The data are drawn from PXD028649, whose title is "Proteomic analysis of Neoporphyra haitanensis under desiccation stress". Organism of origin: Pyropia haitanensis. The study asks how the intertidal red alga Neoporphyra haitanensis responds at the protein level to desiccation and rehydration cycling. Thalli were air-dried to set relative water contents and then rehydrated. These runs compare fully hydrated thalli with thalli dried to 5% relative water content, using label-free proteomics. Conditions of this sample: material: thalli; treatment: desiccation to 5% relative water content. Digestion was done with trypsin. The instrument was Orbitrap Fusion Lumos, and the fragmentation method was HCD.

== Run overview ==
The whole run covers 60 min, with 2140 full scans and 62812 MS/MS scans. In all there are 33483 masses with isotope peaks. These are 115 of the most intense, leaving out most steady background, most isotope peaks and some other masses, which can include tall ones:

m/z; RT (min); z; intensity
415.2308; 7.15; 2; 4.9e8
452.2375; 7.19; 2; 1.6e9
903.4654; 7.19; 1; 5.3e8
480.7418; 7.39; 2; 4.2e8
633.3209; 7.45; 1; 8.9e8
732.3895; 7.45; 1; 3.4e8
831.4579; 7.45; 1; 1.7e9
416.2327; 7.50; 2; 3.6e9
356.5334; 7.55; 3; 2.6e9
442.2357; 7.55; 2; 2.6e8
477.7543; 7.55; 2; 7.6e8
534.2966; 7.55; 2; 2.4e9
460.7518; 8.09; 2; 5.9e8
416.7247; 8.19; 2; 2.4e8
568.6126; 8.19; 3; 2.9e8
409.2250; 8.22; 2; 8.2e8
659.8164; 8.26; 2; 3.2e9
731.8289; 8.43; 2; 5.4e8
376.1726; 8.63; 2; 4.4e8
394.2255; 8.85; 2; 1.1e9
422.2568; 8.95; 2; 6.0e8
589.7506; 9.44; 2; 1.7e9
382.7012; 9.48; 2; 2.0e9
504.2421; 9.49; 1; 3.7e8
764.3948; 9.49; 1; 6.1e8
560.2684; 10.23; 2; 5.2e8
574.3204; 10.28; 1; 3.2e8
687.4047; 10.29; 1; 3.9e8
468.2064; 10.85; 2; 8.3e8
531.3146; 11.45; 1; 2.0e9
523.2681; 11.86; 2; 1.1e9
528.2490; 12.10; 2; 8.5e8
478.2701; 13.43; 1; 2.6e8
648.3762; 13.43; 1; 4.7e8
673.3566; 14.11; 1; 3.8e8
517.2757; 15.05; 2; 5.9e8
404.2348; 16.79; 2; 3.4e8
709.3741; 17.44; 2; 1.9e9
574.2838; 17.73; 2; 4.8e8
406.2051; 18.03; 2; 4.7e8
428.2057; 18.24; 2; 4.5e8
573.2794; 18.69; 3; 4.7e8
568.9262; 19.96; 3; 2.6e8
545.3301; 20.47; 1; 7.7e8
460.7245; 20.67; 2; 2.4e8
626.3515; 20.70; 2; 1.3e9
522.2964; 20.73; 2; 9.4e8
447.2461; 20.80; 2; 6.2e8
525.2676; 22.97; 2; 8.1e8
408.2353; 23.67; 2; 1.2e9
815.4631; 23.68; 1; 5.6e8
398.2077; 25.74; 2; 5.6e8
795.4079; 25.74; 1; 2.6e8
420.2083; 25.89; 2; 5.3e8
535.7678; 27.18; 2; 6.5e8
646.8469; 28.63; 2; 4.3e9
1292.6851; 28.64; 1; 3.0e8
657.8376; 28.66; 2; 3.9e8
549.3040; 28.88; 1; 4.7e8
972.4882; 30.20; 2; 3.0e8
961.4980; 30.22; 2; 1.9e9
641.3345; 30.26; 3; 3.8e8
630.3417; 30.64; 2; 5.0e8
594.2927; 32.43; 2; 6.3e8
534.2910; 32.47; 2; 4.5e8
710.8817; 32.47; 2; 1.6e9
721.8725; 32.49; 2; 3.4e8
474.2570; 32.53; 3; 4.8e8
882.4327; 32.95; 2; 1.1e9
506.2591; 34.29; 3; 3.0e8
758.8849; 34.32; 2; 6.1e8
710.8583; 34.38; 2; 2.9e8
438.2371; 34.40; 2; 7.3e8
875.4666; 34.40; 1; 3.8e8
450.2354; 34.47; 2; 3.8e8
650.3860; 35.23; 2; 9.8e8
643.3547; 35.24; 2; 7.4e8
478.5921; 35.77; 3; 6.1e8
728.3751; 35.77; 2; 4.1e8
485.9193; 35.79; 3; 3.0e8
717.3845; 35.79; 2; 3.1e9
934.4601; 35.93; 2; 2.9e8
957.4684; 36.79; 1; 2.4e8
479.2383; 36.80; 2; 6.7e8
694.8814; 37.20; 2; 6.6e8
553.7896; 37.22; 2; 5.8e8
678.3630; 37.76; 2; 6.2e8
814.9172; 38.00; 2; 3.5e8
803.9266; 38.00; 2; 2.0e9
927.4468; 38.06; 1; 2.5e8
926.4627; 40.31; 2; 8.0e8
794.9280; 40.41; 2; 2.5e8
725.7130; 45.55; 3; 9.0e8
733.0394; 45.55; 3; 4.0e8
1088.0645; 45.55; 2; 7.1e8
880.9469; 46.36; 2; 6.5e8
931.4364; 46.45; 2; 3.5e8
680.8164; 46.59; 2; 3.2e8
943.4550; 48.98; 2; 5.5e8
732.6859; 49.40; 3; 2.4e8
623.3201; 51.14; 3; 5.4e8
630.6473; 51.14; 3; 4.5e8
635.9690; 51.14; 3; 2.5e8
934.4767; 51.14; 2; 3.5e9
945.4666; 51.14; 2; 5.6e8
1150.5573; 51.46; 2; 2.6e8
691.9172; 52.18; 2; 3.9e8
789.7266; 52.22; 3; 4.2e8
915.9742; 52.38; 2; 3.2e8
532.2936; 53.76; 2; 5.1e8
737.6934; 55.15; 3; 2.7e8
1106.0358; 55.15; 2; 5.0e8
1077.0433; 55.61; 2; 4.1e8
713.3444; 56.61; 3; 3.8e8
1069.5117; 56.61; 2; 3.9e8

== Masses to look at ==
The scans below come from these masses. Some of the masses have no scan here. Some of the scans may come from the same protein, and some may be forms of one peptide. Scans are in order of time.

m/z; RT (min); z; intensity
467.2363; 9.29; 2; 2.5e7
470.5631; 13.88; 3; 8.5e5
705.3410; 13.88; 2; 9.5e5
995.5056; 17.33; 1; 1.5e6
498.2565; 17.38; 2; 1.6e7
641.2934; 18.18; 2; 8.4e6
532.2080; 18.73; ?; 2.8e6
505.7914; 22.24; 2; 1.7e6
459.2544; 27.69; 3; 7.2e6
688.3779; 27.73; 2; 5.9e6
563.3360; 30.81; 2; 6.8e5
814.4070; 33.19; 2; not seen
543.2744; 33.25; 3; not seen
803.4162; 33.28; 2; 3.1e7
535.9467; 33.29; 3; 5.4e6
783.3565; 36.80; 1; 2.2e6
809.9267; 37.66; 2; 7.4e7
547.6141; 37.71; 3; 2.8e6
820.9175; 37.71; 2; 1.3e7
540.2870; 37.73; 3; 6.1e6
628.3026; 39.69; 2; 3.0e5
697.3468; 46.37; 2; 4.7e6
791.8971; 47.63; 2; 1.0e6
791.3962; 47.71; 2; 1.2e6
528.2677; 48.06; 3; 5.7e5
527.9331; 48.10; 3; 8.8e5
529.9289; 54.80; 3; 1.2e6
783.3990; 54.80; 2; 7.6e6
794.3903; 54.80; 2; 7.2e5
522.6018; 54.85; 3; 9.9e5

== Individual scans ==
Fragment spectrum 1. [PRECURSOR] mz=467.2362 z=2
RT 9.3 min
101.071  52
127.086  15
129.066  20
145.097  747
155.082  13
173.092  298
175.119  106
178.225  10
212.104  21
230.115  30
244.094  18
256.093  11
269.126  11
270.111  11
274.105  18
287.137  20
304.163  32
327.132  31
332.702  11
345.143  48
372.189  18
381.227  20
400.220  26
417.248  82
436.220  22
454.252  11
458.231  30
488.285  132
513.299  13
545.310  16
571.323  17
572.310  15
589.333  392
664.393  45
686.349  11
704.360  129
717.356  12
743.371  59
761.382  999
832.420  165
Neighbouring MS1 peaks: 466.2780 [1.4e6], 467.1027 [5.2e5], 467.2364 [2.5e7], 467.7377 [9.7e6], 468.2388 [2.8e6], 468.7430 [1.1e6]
Peptide: TAGDTALER [0.99]
Source protein: Uncharacterized protein (I4F81_002479, A0ACC3BQT9, Pyropia yezoensis)
Fragment matches:
761.382	y7
145.097	a2
589.333	y5
173.092	b2
832.420	y8
488.285	y4
704.360	y6
175.119	y1
417.248	y3
743.371	y7-18
101.071	internal AG-28
345.143	b4
304.163	y2
327.132	b4-18
458.231	precursor-18^2
230.115	b3
400.220	y3-17
212.104	b3-18
129.066	internal AG
287.137	y2-17
372.189	y7-18^2
244.094	internal AGD
274.105	internal GDT
571.323	y5-18
572.310	y5-17
155.082	b2-18
686.349	y6-18
256.093	internal GDT-18

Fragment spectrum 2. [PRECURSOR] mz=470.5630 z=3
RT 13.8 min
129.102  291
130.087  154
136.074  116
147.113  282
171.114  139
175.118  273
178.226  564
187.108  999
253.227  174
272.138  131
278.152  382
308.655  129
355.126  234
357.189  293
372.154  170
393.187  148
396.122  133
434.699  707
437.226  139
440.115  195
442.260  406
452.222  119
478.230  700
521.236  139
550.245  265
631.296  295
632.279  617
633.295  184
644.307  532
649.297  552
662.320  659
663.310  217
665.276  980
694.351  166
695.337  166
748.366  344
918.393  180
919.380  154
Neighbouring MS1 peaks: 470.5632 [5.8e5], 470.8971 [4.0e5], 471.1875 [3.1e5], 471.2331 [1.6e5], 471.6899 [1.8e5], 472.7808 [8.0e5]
Peptide: KFSDPSVQQDMK [0.99]
Source protein: Uncharacterized protein (I4F81_002479, A0ACC3BQT9, Pyropia yezoensis)
Fragment matches:
478.230	b4
662.320	b6
632.279	b11^2
649.297	y5
644.307	b6-18
278.152	y2
748.366	y6
631.296	y5-18
129.102	y1-18
147.113	y1
372.154	internal QQD
130.087	y1-17
393.187	y3
521.236	y4

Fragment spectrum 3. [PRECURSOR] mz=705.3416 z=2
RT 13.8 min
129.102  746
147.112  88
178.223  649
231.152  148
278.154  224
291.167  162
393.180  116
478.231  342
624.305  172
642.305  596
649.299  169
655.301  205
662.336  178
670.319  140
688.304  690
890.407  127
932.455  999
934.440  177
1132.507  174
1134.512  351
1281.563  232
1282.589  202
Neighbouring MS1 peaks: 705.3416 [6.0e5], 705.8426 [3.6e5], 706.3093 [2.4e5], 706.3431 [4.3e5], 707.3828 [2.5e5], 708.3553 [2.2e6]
The same neutral mass as scan 2, at another charge and at about the same time. Shared peaks include scan 2's b4, y1, y2, y3 and y5.
Peptide: KFSDPSVQQDMK [0.99]
Source protein: Uncharacterized protein (I4F81_002479, A0ACC3BQT9, Pyropia yezoensis)
Fragment matches:
932.455	y8
129.102	y1-18
1134.512	y10
478.231	b4
1281.563	y11
278.154	y2
649.299	y5
393.180	y3
147.112	y1

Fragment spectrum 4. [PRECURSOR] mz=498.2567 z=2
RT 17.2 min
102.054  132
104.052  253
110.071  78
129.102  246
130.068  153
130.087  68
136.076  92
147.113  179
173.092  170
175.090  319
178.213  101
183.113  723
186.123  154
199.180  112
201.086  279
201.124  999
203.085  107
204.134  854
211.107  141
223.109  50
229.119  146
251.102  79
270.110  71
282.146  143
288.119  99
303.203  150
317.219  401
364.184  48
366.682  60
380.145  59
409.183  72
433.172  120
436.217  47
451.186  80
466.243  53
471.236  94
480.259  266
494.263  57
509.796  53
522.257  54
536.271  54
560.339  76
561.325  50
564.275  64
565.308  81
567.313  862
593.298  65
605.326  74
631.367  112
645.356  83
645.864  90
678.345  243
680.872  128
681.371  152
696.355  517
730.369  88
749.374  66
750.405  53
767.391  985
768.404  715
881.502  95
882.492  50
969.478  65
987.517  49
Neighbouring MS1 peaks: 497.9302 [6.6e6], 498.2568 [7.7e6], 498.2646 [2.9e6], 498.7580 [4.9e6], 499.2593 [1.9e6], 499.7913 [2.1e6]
Peptide: EVAESYLGK [0.99]
Source protein: Uncharacterized protein (I4F81_002479, A0ACC3BQT9, Pyropia yezoensis)
Fragment matches:
201.124	a2
767.391	y7
567.313	y5
204.134	y2
696.355	y6
317.219	y3
201.086	internal AE
129.102	y1-18
678.345	y6-18
147.113	y1
173.092	internal AE-28
186.123	y2-18
229.119	b2
282.146	b3-18
211.107	b2-18
102.054	a1
288.119	internal AES
136.076	imm(Y)
251.102	internal SY
270.110	internal AES-18
130.087	y1-17
749.374	y7-18
380.145	internal ESY
223.109	internal SY-28
364.184	internal SYL

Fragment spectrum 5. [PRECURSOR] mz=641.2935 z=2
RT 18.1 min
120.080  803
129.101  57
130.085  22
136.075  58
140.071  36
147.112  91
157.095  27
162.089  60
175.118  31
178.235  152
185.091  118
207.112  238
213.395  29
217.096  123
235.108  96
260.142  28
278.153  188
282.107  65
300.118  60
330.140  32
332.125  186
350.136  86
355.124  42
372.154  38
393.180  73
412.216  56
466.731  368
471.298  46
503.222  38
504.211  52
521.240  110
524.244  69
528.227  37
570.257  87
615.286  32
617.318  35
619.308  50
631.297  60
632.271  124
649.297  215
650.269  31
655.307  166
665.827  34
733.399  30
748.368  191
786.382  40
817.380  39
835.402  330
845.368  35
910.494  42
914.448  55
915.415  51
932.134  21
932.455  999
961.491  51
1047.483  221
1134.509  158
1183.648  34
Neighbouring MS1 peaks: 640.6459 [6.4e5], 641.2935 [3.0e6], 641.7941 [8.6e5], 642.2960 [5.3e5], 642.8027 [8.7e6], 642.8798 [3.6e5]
Relative to scan 2, this peptide measures about 128.09 Da lighter. Shared peaks include that scan's y1, y2, y3, y4, y5 and y6. Moved by the same mass: scan 2's b4 to 350.136 (b3 here).
Peptide: FSDPSVQQDMK [0.99]
Source protein: Uncharacterized protein (I4F81_002479, A0ACC3BQT9, Pyropia yezoensis)
Fragment matches:
932.455	y8
120.080	imm(F)
466.731	y8^2
835.402	y7
207.112	a2
1047.483	y9
649.297	y5
748.368	y6
278.153	y2
332.125	b3-18
655.307	internal PSVQQD
1134.509	y10
632.271	y5-17
217.096	b2-18
185.091	internal PS
521.240	y4
235.108	b2
147.112	y1
350.136	b3
393.180	y3
524.244	y9^2
282.107	internal SDP-18
631.297	y5-18
300.118	internal SDP
129.101	y1-18
914.448	y8-18
504.211	y4-17
915.415	y8-17
817.380	y7-18
372.154	internal QQD
503.222	y4-18
615.286	b6-18
260.142	y2-18
130.085	y1-17

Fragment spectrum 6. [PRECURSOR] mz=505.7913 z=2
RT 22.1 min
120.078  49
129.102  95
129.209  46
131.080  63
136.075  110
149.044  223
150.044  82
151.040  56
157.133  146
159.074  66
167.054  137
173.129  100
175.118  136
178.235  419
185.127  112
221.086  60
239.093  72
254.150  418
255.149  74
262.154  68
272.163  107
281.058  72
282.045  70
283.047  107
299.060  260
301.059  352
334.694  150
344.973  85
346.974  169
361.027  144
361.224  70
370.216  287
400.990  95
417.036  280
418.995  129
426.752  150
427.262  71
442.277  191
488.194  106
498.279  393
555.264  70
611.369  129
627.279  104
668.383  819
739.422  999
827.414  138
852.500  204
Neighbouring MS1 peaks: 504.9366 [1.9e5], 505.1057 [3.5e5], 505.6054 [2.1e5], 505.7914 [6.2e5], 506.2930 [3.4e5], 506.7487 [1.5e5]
Peptide: GTIAGLHVSR [0.99]
Source protein: Uncharacterized protein (I4F81_002479, A0ACC3BQT9, Pyropia yezoensis)
Fragment matches:
739.422	y7
668.383	y6
254.150	b3-18
498.279	y4
370.216	y7^2
852.500	y8
426.752	y8^2
334.694	y6^2
157.133	internal IA-28
175.118	y1
611.369	y5
185.127	internal IA
272.163	b3
361.224	y3
262.154	y2
159.074	b2
131.080	a2

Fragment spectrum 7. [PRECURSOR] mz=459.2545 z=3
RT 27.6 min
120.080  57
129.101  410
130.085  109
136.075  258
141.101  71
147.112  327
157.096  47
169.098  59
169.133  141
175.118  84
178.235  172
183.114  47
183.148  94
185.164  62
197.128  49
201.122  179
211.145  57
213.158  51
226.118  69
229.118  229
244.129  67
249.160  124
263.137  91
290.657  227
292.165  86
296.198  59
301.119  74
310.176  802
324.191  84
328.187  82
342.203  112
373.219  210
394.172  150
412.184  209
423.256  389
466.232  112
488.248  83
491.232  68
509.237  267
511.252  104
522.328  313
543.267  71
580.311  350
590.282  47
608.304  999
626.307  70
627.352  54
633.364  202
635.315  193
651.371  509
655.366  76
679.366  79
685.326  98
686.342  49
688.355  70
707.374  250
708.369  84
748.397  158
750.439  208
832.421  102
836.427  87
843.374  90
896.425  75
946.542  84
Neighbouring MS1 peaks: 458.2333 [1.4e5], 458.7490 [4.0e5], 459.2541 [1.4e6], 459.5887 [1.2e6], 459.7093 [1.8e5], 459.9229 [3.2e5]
Peptide: EGDKPVVEVLYK [0.99]
Source protein: a variant or close relative of Uncharacterized protein (I4F81_002479, A0ACC3BQT9, Pyropia yezoensis)
Fragment matches:
608.304	b6-18
310.176	y2
651.371	y5
129.101	y1-18
423.256	y3
147.112	y1
522.328	y4
509.237	b5-18
136.075	imm(Y)
707.374	b7-18
229.118	internal VE
412.184	b4-18
750.439	y6
633.364	y5-18
201.122	internal VE-28
169.133	internal PV-28
342.203	internal EVL
130.085	y1-17
292.165	y2-18
324.191	internal EVL-18
328.187	internal VVE
626.307	b6
244.129	internal DK
185.164	internal VL-28
296.198	internal PVV
213.158	internal VL
197.128	internal PV

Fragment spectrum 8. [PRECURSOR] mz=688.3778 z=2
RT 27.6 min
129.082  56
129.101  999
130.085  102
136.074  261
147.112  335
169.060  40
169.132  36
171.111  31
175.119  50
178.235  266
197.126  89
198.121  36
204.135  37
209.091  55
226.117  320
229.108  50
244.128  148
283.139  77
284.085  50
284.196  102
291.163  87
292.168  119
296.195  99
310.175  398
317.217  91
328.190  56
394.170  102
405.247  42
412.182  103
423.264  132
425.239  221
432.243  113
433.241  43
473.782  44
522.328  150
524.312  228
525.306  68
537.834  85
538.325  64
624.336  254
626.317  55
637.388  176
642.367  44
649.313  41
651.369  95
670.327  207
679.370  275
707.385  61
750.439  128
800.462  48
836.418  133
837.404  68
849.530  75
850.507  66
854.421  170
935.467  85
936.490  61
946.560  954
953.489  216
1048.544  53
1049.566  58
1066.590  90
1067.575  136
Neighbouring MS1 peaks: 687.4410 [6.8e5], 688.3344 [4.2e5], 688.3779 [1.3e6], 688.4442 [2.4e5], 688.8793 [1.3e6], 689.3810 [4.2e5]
The same neutral mass as scan 7, in a different charge state and at about the same time. The peaks in common include scan 7's b6, y1, y2, y3, y4, y5 and y6.
Peptide: EGDKPVVEVLYK [0.99]
Source protein: a variant or close relative of Uncharacterized protein (I4F81_002479, A0ACC3BQT9, Pyropia yezoensis)
Fragment matches:
129.101	y1-18
946.560	y8
310.175	y2
147.112	y1
679.370	precursor-18^2
136.074	imm(Y)
425.239	internal PVVE
953.489	b9
637.388	internal PVVEVL
854.421	b8
522.328	y4
244.128	internal DK
836.418	b8-18
423.264	y3
750.439	y6
292.168	y2-18
412.182	b4-18
130.085	y1-17
296.195	internal PVV
651.369	y5
1066.590	b10
537.834	y9^2
935.467	b9-18
837.404	b8-17
707.385	b7-18
1049.566	b10-17
626.317	b6
284.085	b3-18
473.782	y8^2
405.247	y3-18
169.060	b2-18

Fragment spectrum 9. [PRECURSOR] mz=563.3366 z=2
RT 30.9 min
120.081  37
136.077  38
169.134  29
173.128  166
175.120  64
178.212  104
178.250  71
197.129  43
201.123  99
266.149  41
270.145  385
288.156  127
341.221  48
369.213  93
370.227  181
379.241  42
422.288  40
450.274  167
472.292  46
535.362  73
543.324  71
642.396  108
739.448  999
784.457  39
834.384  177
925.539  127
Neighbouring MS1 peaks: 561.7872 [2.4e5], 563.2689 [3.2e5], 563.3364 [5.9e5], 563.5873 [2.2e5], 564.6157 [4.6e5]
Peptide: SLSVPVAPTVR [0.99]
Source protein: Allophycocyanin subunit beta-18 (apcF, Q1XDS1, Pyropia yezoensis)
Fragment matches:
739.448	y7
270.145	b3-18
370.227	y7^2
173.128	a2
288.156	b3
925.539	y9
642.396	y6
201.123	b2
369.213	b4-18
543.324	y5
175.120	y1
472.292	y4
197.129	internal VP
169.134	internal VP-28

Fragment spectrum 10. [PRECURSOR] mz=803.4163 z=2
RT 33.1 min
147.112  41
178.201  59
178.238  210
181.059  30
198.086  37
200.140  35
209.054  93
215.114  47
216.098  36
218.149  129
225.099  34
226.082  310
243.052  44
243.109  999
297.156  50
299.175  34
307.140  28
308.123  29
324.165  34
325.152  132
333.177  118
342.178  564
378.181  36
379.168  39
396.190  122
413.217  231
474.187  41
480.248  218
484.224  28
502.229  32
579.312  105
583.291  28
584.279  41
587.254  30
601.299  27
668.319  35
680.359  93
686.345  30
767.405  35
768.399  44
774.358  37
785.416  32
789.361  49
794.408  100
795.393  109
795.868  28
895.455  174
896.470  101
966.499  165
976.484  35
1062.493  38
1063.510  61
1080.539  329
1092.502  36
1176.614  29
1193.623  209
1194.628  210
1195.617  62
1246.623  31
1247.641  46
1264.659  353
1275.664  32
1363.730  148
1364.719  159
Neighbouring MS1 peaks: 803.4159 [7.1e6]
Peptide: NQVAINATNTVFDAK [0.99]
Source protein: Uncharacterized protein (I4F81_002479, A0ACC3BQT9, Pyropia yezoensis)
Fragment matches:
243.109	b2
342.178	b3
1264.659	y12
1080.539	y10
226.082	b2-17
413.217	b4
480.248	y4
1194.628	y11 13C
1193.623	y11
895.455	y8
966.499	y9
1363.730	y13
325.152	b3-17
218.149	y2
396.190	b4-17
333.177	y3
795.393	b8-17
579.312	y5
794.408	y7
680.359	y6
1063.510	y10-17
215.114	a2
1247.641	y12-17
147.112	y1
198.086	internal TN-18
216.098	internal TN
200.140	y2-18
225.099	b2-18
324.165	b3-18

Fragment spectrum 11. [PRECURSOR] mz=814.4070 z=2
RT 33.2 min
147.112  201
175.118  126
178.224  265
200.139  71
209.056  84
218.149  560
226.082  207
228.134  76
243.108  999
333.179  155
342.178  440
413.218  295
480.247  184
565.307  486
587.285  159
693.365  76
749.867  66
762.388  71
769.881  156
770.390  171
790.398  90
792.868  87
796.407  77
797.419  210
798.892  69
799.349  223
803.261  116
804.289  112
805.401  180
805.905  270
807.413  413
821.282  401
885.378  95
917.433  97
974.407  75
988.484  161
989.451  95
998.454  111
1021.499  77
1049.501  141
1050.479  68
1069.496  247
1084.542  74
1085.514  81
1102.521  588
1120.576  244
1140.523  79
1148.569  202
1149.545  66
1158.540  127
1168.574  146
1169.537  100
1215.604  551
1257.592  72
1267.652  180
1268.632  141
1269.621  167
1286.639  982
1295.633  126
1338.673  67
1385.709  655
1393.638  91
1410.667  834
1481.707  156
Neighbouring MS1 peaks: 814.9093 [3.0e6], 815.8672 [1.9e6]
Peptide: no reliable match

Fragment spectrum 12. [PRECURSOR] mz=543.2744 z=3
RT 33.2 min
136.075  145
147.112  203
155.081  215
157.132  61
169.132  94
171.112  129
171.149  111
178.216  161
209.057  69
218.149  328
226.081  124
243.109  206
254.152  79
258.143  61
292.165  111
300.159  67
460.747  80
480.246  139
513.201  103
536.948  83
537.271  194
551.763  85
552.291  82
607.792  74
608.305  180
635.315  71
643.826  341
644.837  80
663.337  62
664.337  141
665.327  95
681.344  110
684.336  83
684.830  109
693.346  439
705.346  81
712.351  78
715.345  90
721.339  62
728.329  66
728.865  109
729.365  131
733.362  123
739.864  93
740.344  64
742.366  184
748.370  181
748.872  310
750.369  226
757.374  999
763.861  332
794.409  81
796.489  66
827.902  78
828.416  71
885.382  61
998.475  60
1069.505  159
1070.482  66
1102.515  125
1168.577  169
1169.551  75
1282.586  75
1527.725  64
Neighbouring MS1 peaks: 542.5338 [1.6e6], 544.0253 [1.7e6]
Peptide: unidentified

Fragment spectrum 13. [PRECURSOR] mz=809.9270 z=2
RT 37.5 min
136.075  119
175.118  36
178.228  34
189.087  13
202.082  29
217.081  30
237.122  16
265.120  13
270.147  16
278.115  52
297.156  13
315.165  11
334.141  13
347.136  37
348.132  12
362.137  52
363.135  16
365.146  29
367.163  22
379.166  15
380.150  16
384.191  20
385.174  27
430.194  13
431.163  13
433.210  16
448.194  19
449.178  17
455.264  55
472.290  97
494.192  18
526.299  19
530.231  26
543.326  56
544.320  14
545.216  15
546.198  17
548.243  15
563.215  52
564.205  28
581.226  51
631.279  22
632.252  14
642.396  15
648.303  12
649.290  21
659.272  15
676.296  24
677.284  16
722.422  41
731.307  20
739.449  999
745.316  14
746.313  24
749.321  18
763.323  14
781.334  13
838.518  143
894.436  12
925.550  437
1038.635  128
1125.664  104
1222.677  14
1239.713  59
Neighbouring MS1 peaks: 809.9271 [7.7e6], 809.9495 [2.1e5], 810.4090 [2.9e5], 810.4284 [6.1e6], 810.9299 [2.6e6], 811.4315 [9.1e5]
Against scan 9, this peptide measures about 493.18 Da heavier. The peaks in common include that scan's y1, y4, y5, y6, y7 and y9. Moved by the same mass: that scan's b3 to 781.334 (b7 here).
Peptide: DTYNSLSVPVAPTVR [0.99]
Source protein: Allophycocyanin subunit beta-18 (apcF, Q1XDS1, Pyropia yezoensis)
Fragment matches:
739.449	y7
925.550	y9
838.518	y8
1038.635	y10
136.075	imm(Y)
1125.664	y11
472.290	y4
1239.713	y12
543.326	y5
455.264	y4-17
278.115	internal YN
563.215	b5-18
362.137	b3-18
581.226	b5
722.422	y7-17
347.136	internal YNS-18
175.118	y1
217.081	b2
202.082	internal NS
365.146	internal YNS
676.296	b6-18
526.299	y5-17
494.192	b4
677.284	b6-17
380.150	b3
270.147	internal APT
237.122	internal TY-28
642.396	y6
1222.677	y12-17
763.323	b7-18
297.156	internal NSL-18
265.120	internal TY
781.334	b7
189.087	a2
315.165	internal NSL

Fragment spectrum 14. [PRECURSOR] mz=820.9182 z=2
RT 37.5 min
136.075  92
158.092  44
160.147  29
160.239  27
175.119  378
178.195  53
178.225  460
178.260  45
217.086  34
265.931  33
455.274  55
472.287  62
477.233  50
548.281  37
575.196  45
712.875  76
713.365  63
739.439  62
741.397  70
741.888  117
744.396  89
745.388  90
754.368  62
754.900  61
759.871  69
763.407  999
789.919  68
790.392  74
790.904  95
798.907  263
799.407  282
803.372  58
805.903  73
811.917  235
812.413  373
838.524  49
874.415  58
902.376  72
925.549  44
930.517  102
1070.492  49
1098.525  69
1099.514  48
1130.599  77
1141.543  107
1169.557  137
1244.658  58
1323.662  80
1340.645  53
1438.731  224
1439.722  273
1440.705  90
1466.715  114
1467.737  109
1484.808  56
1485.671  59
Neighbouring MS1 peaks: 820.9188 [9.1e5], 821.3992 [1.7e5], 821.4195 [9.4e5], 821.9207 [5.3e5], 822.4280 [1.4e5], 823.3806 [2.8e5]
Peptide: unidentified

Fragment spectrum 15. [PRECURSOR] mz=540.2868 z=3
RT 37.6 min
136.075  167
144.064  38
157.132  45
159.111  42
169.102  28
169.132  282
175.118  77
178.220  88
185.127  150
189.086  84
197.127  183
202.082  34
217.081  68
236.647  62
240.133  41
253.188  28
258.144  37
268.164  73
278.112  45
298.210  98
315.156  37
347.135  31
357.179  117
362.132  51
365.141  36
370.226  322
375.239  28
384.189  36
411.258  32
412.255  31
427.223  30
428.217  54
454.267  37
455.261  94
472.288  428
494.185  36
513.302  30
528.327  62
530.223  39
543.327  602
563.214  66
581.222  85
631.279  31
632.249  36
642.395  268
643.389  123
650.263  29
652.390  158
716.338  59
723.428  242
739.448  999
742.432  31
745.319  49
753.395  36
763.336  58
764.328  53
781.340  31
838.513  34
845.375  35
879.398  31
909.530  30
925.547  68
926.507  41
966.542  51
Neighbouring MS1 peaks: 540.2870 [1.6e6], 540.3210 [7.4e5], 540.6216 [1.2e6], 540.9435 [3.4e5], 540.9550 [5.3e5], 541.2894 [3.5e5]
Same neutral mass as scan 13, at another charge and at about the same time. The peaks in common include scan 13's b7, y1, y4, y5, y6, y7, y8 and y9.
Peptide: DTYNSLSVPVAPTVR [0.99]
Source protein: Allophycocyanin subunit beta-18 (apcF, Q1XDS1, Pyropia yezoensis)
Fragment matches:
739.448	y7
543.327	y5
472.288	y4
370.226	y7^2
169.132	internal VP-28
642.395	y6
197.127	internal VP
136.075	imm(Y)
455.261	y4-17
581.222	b5
189.086	a2
175.118	y1
268.164	internal PVA
925.547	y9
217.081	b2
563.214	b5-18
236.647	y4^2
763.336	b7-18
362.132	b3-18
278.112	internal YN
454.267	y9-18^2
494.185	b4
202.082	internal NS
838.513	y8
781.340	b7
375.239	y3

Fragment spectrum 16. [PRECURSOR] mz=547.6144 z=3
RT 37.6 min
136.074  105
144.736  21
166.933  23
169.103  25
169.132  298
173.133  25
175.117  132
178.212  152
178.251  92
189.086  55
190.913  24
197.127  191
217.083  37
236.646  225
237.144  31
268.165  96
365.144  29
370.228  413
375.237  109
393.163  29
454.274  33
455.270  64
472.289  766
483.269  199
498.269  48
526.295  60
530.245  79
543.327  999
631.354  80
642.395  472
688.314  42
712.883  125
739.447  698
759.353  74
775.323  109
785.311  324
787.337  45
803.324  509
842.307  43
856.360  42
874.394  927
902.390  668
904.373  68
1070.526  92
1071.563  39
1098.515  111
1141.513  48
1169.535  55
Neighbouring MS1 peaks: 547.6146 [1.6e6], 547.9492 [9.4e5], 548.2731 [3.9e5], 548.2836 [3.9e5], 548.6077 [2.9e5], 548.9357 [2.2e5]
Peptide: no confident match

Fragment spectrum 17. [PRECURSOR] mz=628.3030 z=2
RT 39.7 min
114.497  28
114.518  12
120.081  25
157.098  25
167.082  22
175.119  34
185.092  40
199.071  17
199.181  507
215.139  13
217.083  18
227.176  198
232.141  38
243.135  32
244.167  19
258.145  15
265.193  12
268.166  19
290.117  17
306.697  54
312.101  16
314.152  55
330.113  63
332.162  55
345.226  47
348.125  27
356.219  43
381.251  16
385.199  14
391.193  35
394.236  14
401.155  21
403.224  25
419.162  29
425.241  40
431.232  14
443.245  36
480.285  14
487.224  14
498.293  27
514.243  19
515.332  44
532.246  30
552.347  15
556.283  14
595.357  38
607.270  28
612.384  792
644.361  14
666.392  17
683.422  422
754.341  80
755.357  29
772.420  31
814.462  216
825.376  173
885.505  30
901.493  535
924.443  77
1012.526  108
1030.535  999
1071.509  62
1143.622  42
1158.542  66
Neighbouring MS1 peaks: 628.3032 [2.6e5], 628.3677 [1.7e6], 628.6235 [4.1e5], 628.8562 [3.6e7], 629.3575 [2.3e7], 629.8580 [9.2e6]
Peptide: PSFVAFTDSER [0.90]
Source protein: Uncharacterized protein (I4F81_002479, A0ACC3BQT9, Pyropia yezoensis)
Fragment matches:
825.376	y7
754.341	y6
924.443	y8
1158.542	y10
1071.509	y9
332.162	b3
314.152	b3-18
185.092	b2
391.193	y3
175.119	y1
607.270	y5
157.098	a2
120.081	imm(F)
167.082	b2-18
431.232	b4

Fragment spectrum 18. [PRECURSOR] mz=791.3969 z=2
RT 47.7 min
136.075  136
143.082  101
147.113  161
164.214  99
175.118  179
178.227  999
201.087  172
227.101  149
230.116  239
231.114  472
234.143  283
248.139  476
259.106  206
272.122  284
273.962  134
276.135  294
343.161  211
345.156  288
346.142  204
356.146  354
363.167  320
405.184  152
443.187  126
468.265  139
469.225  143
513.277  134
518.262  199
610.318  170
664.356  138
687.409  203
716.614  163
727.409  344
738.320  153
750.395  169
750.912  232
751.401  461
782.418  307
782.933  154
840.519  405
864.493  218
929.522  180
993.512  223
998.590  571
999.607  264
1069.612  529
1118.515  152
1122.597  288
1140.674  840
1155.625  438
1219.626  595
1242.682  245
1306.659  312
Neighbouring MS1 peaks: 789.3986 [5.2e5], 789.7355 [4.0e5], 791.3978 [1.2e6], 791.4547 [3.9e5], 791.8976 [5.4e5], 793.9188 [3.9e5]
Peptide: QFSPEEISAM[Oxidation]VLSK [0.99]
Source protein: Uncharacterized protein (I4F81_002479, A0ACC3BQT9, Pyropia yezoensis)
Fragment matches:
1219.626	y11
248.139	a2
751.401	y7
1155.625	y11-64
356.146	internal PEE
363.167	b3
1306.659	y12
276.135	b2
345.156	b3-18
234.143	y2
864.493	y8
259.106	b2-17
346.142	b3-17
687.409	y7-64
610.318	y11^2
147.113	y1
405.184	internal SAM[Oxidation]V

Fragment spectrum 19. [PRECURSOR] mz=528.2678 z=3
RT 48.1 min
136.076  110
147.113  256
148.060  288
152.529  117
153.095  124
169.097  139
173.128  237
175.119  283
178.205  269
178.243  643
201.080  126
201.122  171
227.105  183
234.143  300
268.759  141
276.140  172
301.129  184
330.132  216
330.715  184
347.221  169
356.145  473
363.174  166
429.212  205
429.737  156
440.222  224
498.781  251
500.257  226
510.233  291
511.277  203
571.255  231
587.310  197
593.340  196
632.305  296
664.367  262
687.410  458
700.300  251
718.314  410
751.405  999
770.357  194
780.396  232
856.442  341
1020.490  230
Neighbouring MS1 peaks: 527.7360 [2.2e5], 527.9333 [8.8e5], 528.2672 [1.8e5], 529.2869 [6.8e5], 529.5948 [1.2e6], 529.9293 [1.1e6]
Peptide: QFSPEEISAM[Oxidation]VLSK as its M+1 isotope [0.99]
Source protein: Uncharacterized protein (I4F81_002479, A0ACC3BQT9, Pyropia yezoensis)
Fragment matches:
751.405	y7
356.145	internal PEE
687.410	y7-64
718.314	b6
234.143	y2
664.367	y6
147.113	y1
700.300	b6-18
571.255	b5-18
593.340	y5
276.140	b2

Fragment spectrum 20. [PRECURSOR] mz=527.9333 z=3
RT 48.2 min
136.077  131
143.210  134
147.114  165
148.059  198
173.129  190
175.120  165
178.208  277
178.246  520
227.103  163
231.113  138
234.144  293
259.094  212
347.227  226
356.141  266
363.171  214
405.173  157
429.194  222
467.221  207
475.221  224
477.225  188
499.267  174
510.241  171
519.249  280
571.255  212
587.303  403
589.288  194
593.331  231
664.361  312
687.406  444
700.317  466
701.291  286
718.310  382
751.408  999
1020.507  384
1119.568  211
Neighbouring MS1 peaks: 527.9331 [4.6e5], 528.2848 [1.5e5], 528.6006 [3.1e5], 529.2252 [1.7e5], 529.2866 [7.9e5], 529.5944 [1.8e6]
The same neutral mass as scan 18, at another charge and at about the same time. Shared peaks include that scan's b3, y1, y2 and y7.
Peptide: QFSPEEISAM[Oxidation]VLSK [0.99]
Source protein: Uncharacterized protein (I4F81_002479, A0ACC3BQT9, Pyropia yezoensis)
Fragment matches:
751.408	y7
687.406	y7-64
718.310	b6
664.361	y6
234.144	y2
701.291	b6-17
593.331	y5
347.227	y3
363.171	b3
571.255	b5-18
147.114	y1

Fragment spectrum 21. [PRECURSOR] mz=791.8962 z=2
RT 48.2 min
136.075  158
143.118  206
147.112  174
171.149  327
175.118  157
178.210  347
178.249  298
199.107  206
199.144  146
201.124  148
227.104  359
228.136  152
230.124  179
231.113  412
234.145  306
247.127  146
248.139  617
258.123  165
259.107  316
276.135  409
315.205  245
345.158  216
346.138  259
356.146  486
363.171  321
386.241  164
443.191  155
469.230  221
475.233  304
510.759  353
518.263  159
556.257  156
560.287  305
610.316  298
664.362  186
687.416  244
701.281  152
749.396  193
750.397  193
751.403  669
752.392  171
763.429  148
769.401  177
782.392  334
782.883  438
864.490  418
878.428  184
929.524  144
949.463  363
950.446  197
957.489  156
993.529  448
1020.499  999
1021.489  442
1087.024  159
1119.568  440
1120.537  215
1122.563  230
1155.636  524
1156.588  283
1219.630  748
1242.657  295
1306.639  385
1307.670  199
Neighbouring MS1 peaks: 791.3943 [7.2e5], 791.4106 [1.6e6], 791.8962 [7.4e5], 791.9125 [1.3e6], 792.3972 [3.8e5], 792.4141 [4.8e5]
Peptide: QFSPEEISAM[Oxidation]VLSK as its M+1 isotope [0.99]
Source protein: Uncharacterized protein (I4F81_002479, A0ACC3BQT9, Pyropia yezoensis)
Fragment matches:
1219.630	y11
751.403	y7
248.139	a2
356.146	internal PEE
993.529	y9
782.883	precursor-17^2
864.490	y8
276.135	b2
1306.639	y12
782.392	precursor-18^2
363.171	b3
259.107	b2-17
234.145	y2
610.316	y11^2
1242.657	y12-64
346.138	b3-17
1122.563	y10
469.230	internal PEEI
345.158	b3-18
664.362	y6
147.112	y1
258.123	b2-18
443.191	b4-17
701.281	b6-17
929.524	y9-64

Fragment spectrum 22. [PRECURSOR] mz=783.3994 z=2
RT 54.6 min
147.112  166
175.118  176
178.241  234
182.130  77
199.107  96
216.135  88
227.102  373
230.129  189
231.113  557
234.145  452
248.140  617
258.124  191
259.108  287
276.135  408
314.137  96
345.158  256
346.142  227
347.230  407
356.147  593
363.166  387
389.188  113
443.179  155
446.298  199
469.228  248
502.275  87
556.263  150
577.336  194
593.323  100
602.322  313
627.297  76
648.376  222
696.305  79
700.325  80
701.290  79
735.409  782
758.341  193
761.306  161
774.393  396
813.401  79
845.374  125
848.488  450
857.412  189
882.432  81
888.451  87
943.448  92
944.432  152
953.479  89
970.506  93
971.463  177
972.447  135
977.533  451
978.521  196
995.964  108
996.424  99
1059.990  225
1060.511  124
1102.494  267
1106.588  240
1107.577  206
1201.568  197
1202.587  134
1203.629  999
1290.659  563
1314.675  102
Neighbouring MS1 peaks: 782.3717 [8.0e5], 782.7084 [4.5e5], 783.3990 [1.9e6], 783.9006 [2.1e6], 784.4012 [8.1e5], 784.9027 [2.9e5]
Against scan 20, this peptide measures about 15.99 Da lighter. Shared peaks include scan 20's b3, y1, y2 and y3. Moved by the same mass: that scan's y5 to 577.336, y6 to 648.376, y7 to 735.409.
Peptide: QFSPEEISAMVLSK [0.99]
Source protein: Uncharacterized protein (I4F81_002479, A0ACC3BQT9, Pyropia yezoensis)
Fragment matches:
1203.629	y11
735.409	y7
248.140	a2
356.147	internal PEE
1290.659	y12
234.145	y2
977.533	y9
848.488	y8
276.135	b2
347.230	y3
774.393	precursor-18^2
363.166	b3
227.102	internal PE
602.322	y11^2
259.108	b2-17
1102.494	b10-18
345.158	b3-18
469.228	internal PEEI
1106.588	y10
346.142	b3-17
648.376	y6
446.298	y4
1201.568	b11-18
577.336	y5
258.124	b2-18
971.463	b9-18
147.112	y1
443.179	internal SPEE
556.263	internal PEEIS
972.447	b9-17
389.188	internal SAMV
593.323	y11-18^2
314.137	internal SPE
199.107	internal PE-28
216.135	y2-18
627.297	internal PEEISA

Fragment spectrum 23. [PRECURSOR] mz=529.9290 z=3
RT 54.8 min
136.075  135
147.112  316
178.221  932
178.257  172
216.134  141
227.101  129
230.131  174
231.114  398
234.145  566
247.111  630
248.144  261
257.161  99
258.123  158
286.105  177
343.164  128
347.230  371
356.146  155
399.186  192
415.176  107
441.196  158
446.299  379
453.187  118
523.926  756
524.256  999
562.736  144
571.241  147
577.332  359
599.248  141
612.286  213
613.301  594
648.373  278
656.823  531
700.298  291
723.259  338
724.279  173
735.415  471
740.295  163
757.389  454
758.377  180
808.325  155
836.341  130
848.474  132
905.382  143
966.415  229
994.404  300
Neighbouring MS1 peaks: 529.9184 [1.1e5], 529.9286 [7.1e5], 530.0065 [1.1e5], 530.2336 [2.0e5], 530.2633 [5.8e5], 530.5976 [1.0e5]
Compared with scan 22, this peptide measures about 21.98 Da heavier. Shared peaks include that scan's y1, y2, y3, y4, y5, y6 and y7. Shifted by that mass, divided by the ion's charge: scan 22's y11^2 to 613.301.
Peptide: QFSPEEISAMVLSK, carrying a sodium ion in place of a proton (+21.982 Da) at an undetermined site [0.90]
Source protein: Uncharacterized protein (I4F81_002479, A0ACC3BQT9, Pyropia yezoensis)
Fragment matches:
524.256	precursor-17^3
523.926	precursor-18^3
613.301	y11^2
234.145	y2
656.823	y12^2
735.415	y7
231.114	internal MV
446.299	y4
347.230	y3
577.332	y5
723.259	b6-17
147.112	y1
994.404	b9-17
648.373	y6
248.144	a2
740.295	b6
258.123	b2-18
216.134	y2-18
836.341	b7-17

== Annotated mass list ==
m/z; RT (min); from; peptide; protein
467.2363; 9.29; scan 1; TAGDTALER; Uncharacterized protein (A0ACC3BQT9)
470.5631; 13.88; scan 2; KFSDPSVQQDMK; Uncharacterized protein (A0ACC3BQT9)
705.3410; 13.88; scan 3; KFSDPSVQQDMK; Uncharacterized protein (A0ACC3BQT9)
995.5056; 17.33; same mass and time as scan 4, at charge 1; EVAESYLGK; Uncharacterized protein (A0ACC3BQT9)
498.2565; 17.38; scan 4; EVAESYLGK; Uncharacterized protein (A0ACC3BQT9)
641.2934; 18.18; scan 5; FSDPSVQQDMK; Uncharacterized protein (A0ACC3BQT9)
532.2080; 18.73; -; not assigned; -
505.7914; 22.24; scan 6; GTIAGLHVSR; Uncharacterized protein (A0ACC3BQT9)
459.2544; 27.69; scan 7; EGDKPVVEVLYK; a variant or close relative of Uncharacterized protein (A0ACC3BQT9)
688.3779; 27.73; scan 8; EGDKPVVEVLYK; a variant or close relative of Uncharacterized protein (A0ACC3BQT9)
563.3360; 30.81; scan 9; SLSVPVAPTVR; apcF
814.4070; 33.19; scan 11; not assigned; -
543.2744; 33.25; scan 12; not assigned; -
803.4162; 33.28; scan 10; NQVAINATNTVFDAK; Uncharacterized protein (A0ACC3BQT9)
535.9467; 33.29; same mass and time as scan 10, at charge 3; NQVAINATNTVFDAK; Uncharacterized protein (A0ACC3BQT9)
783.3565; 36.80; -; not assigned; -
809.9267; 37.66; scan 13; DTYNSLSVPVAPTVR; apcF
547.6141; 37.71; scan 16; not assigned; -
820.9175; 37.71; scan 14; not assigned; -
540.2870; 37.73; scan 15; DTYNSLSVPVAPTVR; apcF
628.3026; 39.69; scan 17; PSFVAFTDSER; Uncharacterized protein (A0ACC3BQT9)
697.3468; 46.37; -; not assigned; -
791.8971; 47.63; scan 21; QFSPEEISAM[Oxidation]VLSK as its M+1 isotope; Uncharacterized protein (A0ACC3BQT9)
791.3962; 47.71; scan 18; QFSPEEISAM[Oxidation]VLSK; Uncharacterized protein (A0ACC3BQT9)
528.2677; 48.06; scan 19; QFSPEEISAM[Oxidation]VLSK as its M+1 isotope; Uncharacterized protein (A0ACC3BQT9)
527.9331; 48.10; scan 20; QFSPEEISAM[Oxidation]VLSK; Uncharacterized protein (A0ACC3BQT9)
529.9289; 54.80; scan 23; QFSPEEISAMVLSK with a sodium ion in place of a proton (+21.982 Da) (unlocalised); Uncharacterized protein (A0ACC3BQT9)
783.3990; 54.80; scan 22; QFSPEEISAMVLSK; Uncharacterized protein (A0ACC3BQT9)
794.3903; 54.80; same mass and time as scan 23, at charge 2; QFSPEEISAMVLSK with a sodium ion in place of a proton (+21.982 Da) (unlocalised); Uncharacterized protein (A0ACC3BQT9)
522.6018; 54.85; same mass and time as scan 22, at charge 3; QFSPEEISAMVLSK; Uncharacterized protein (A0ACC3BQT9)

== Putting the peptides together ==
- Scans 1, 2, 3, 4, 5, 6, 7, 8, 10, 17, 18, 19, 20, 21, 22 and 23: 9 peptides of Uncharacterized protein (I4F81_002479, A0ACC3BQT9, Pyropia yezoensis) or of its close relatives.
- Scans 9, 13 and 15: 2 peptides of Allophycocyanin subunit beta-18 (apcF, Q1XDS1, Pyropia yezoensis). These scans cover residues 115-129 of its 169 residues.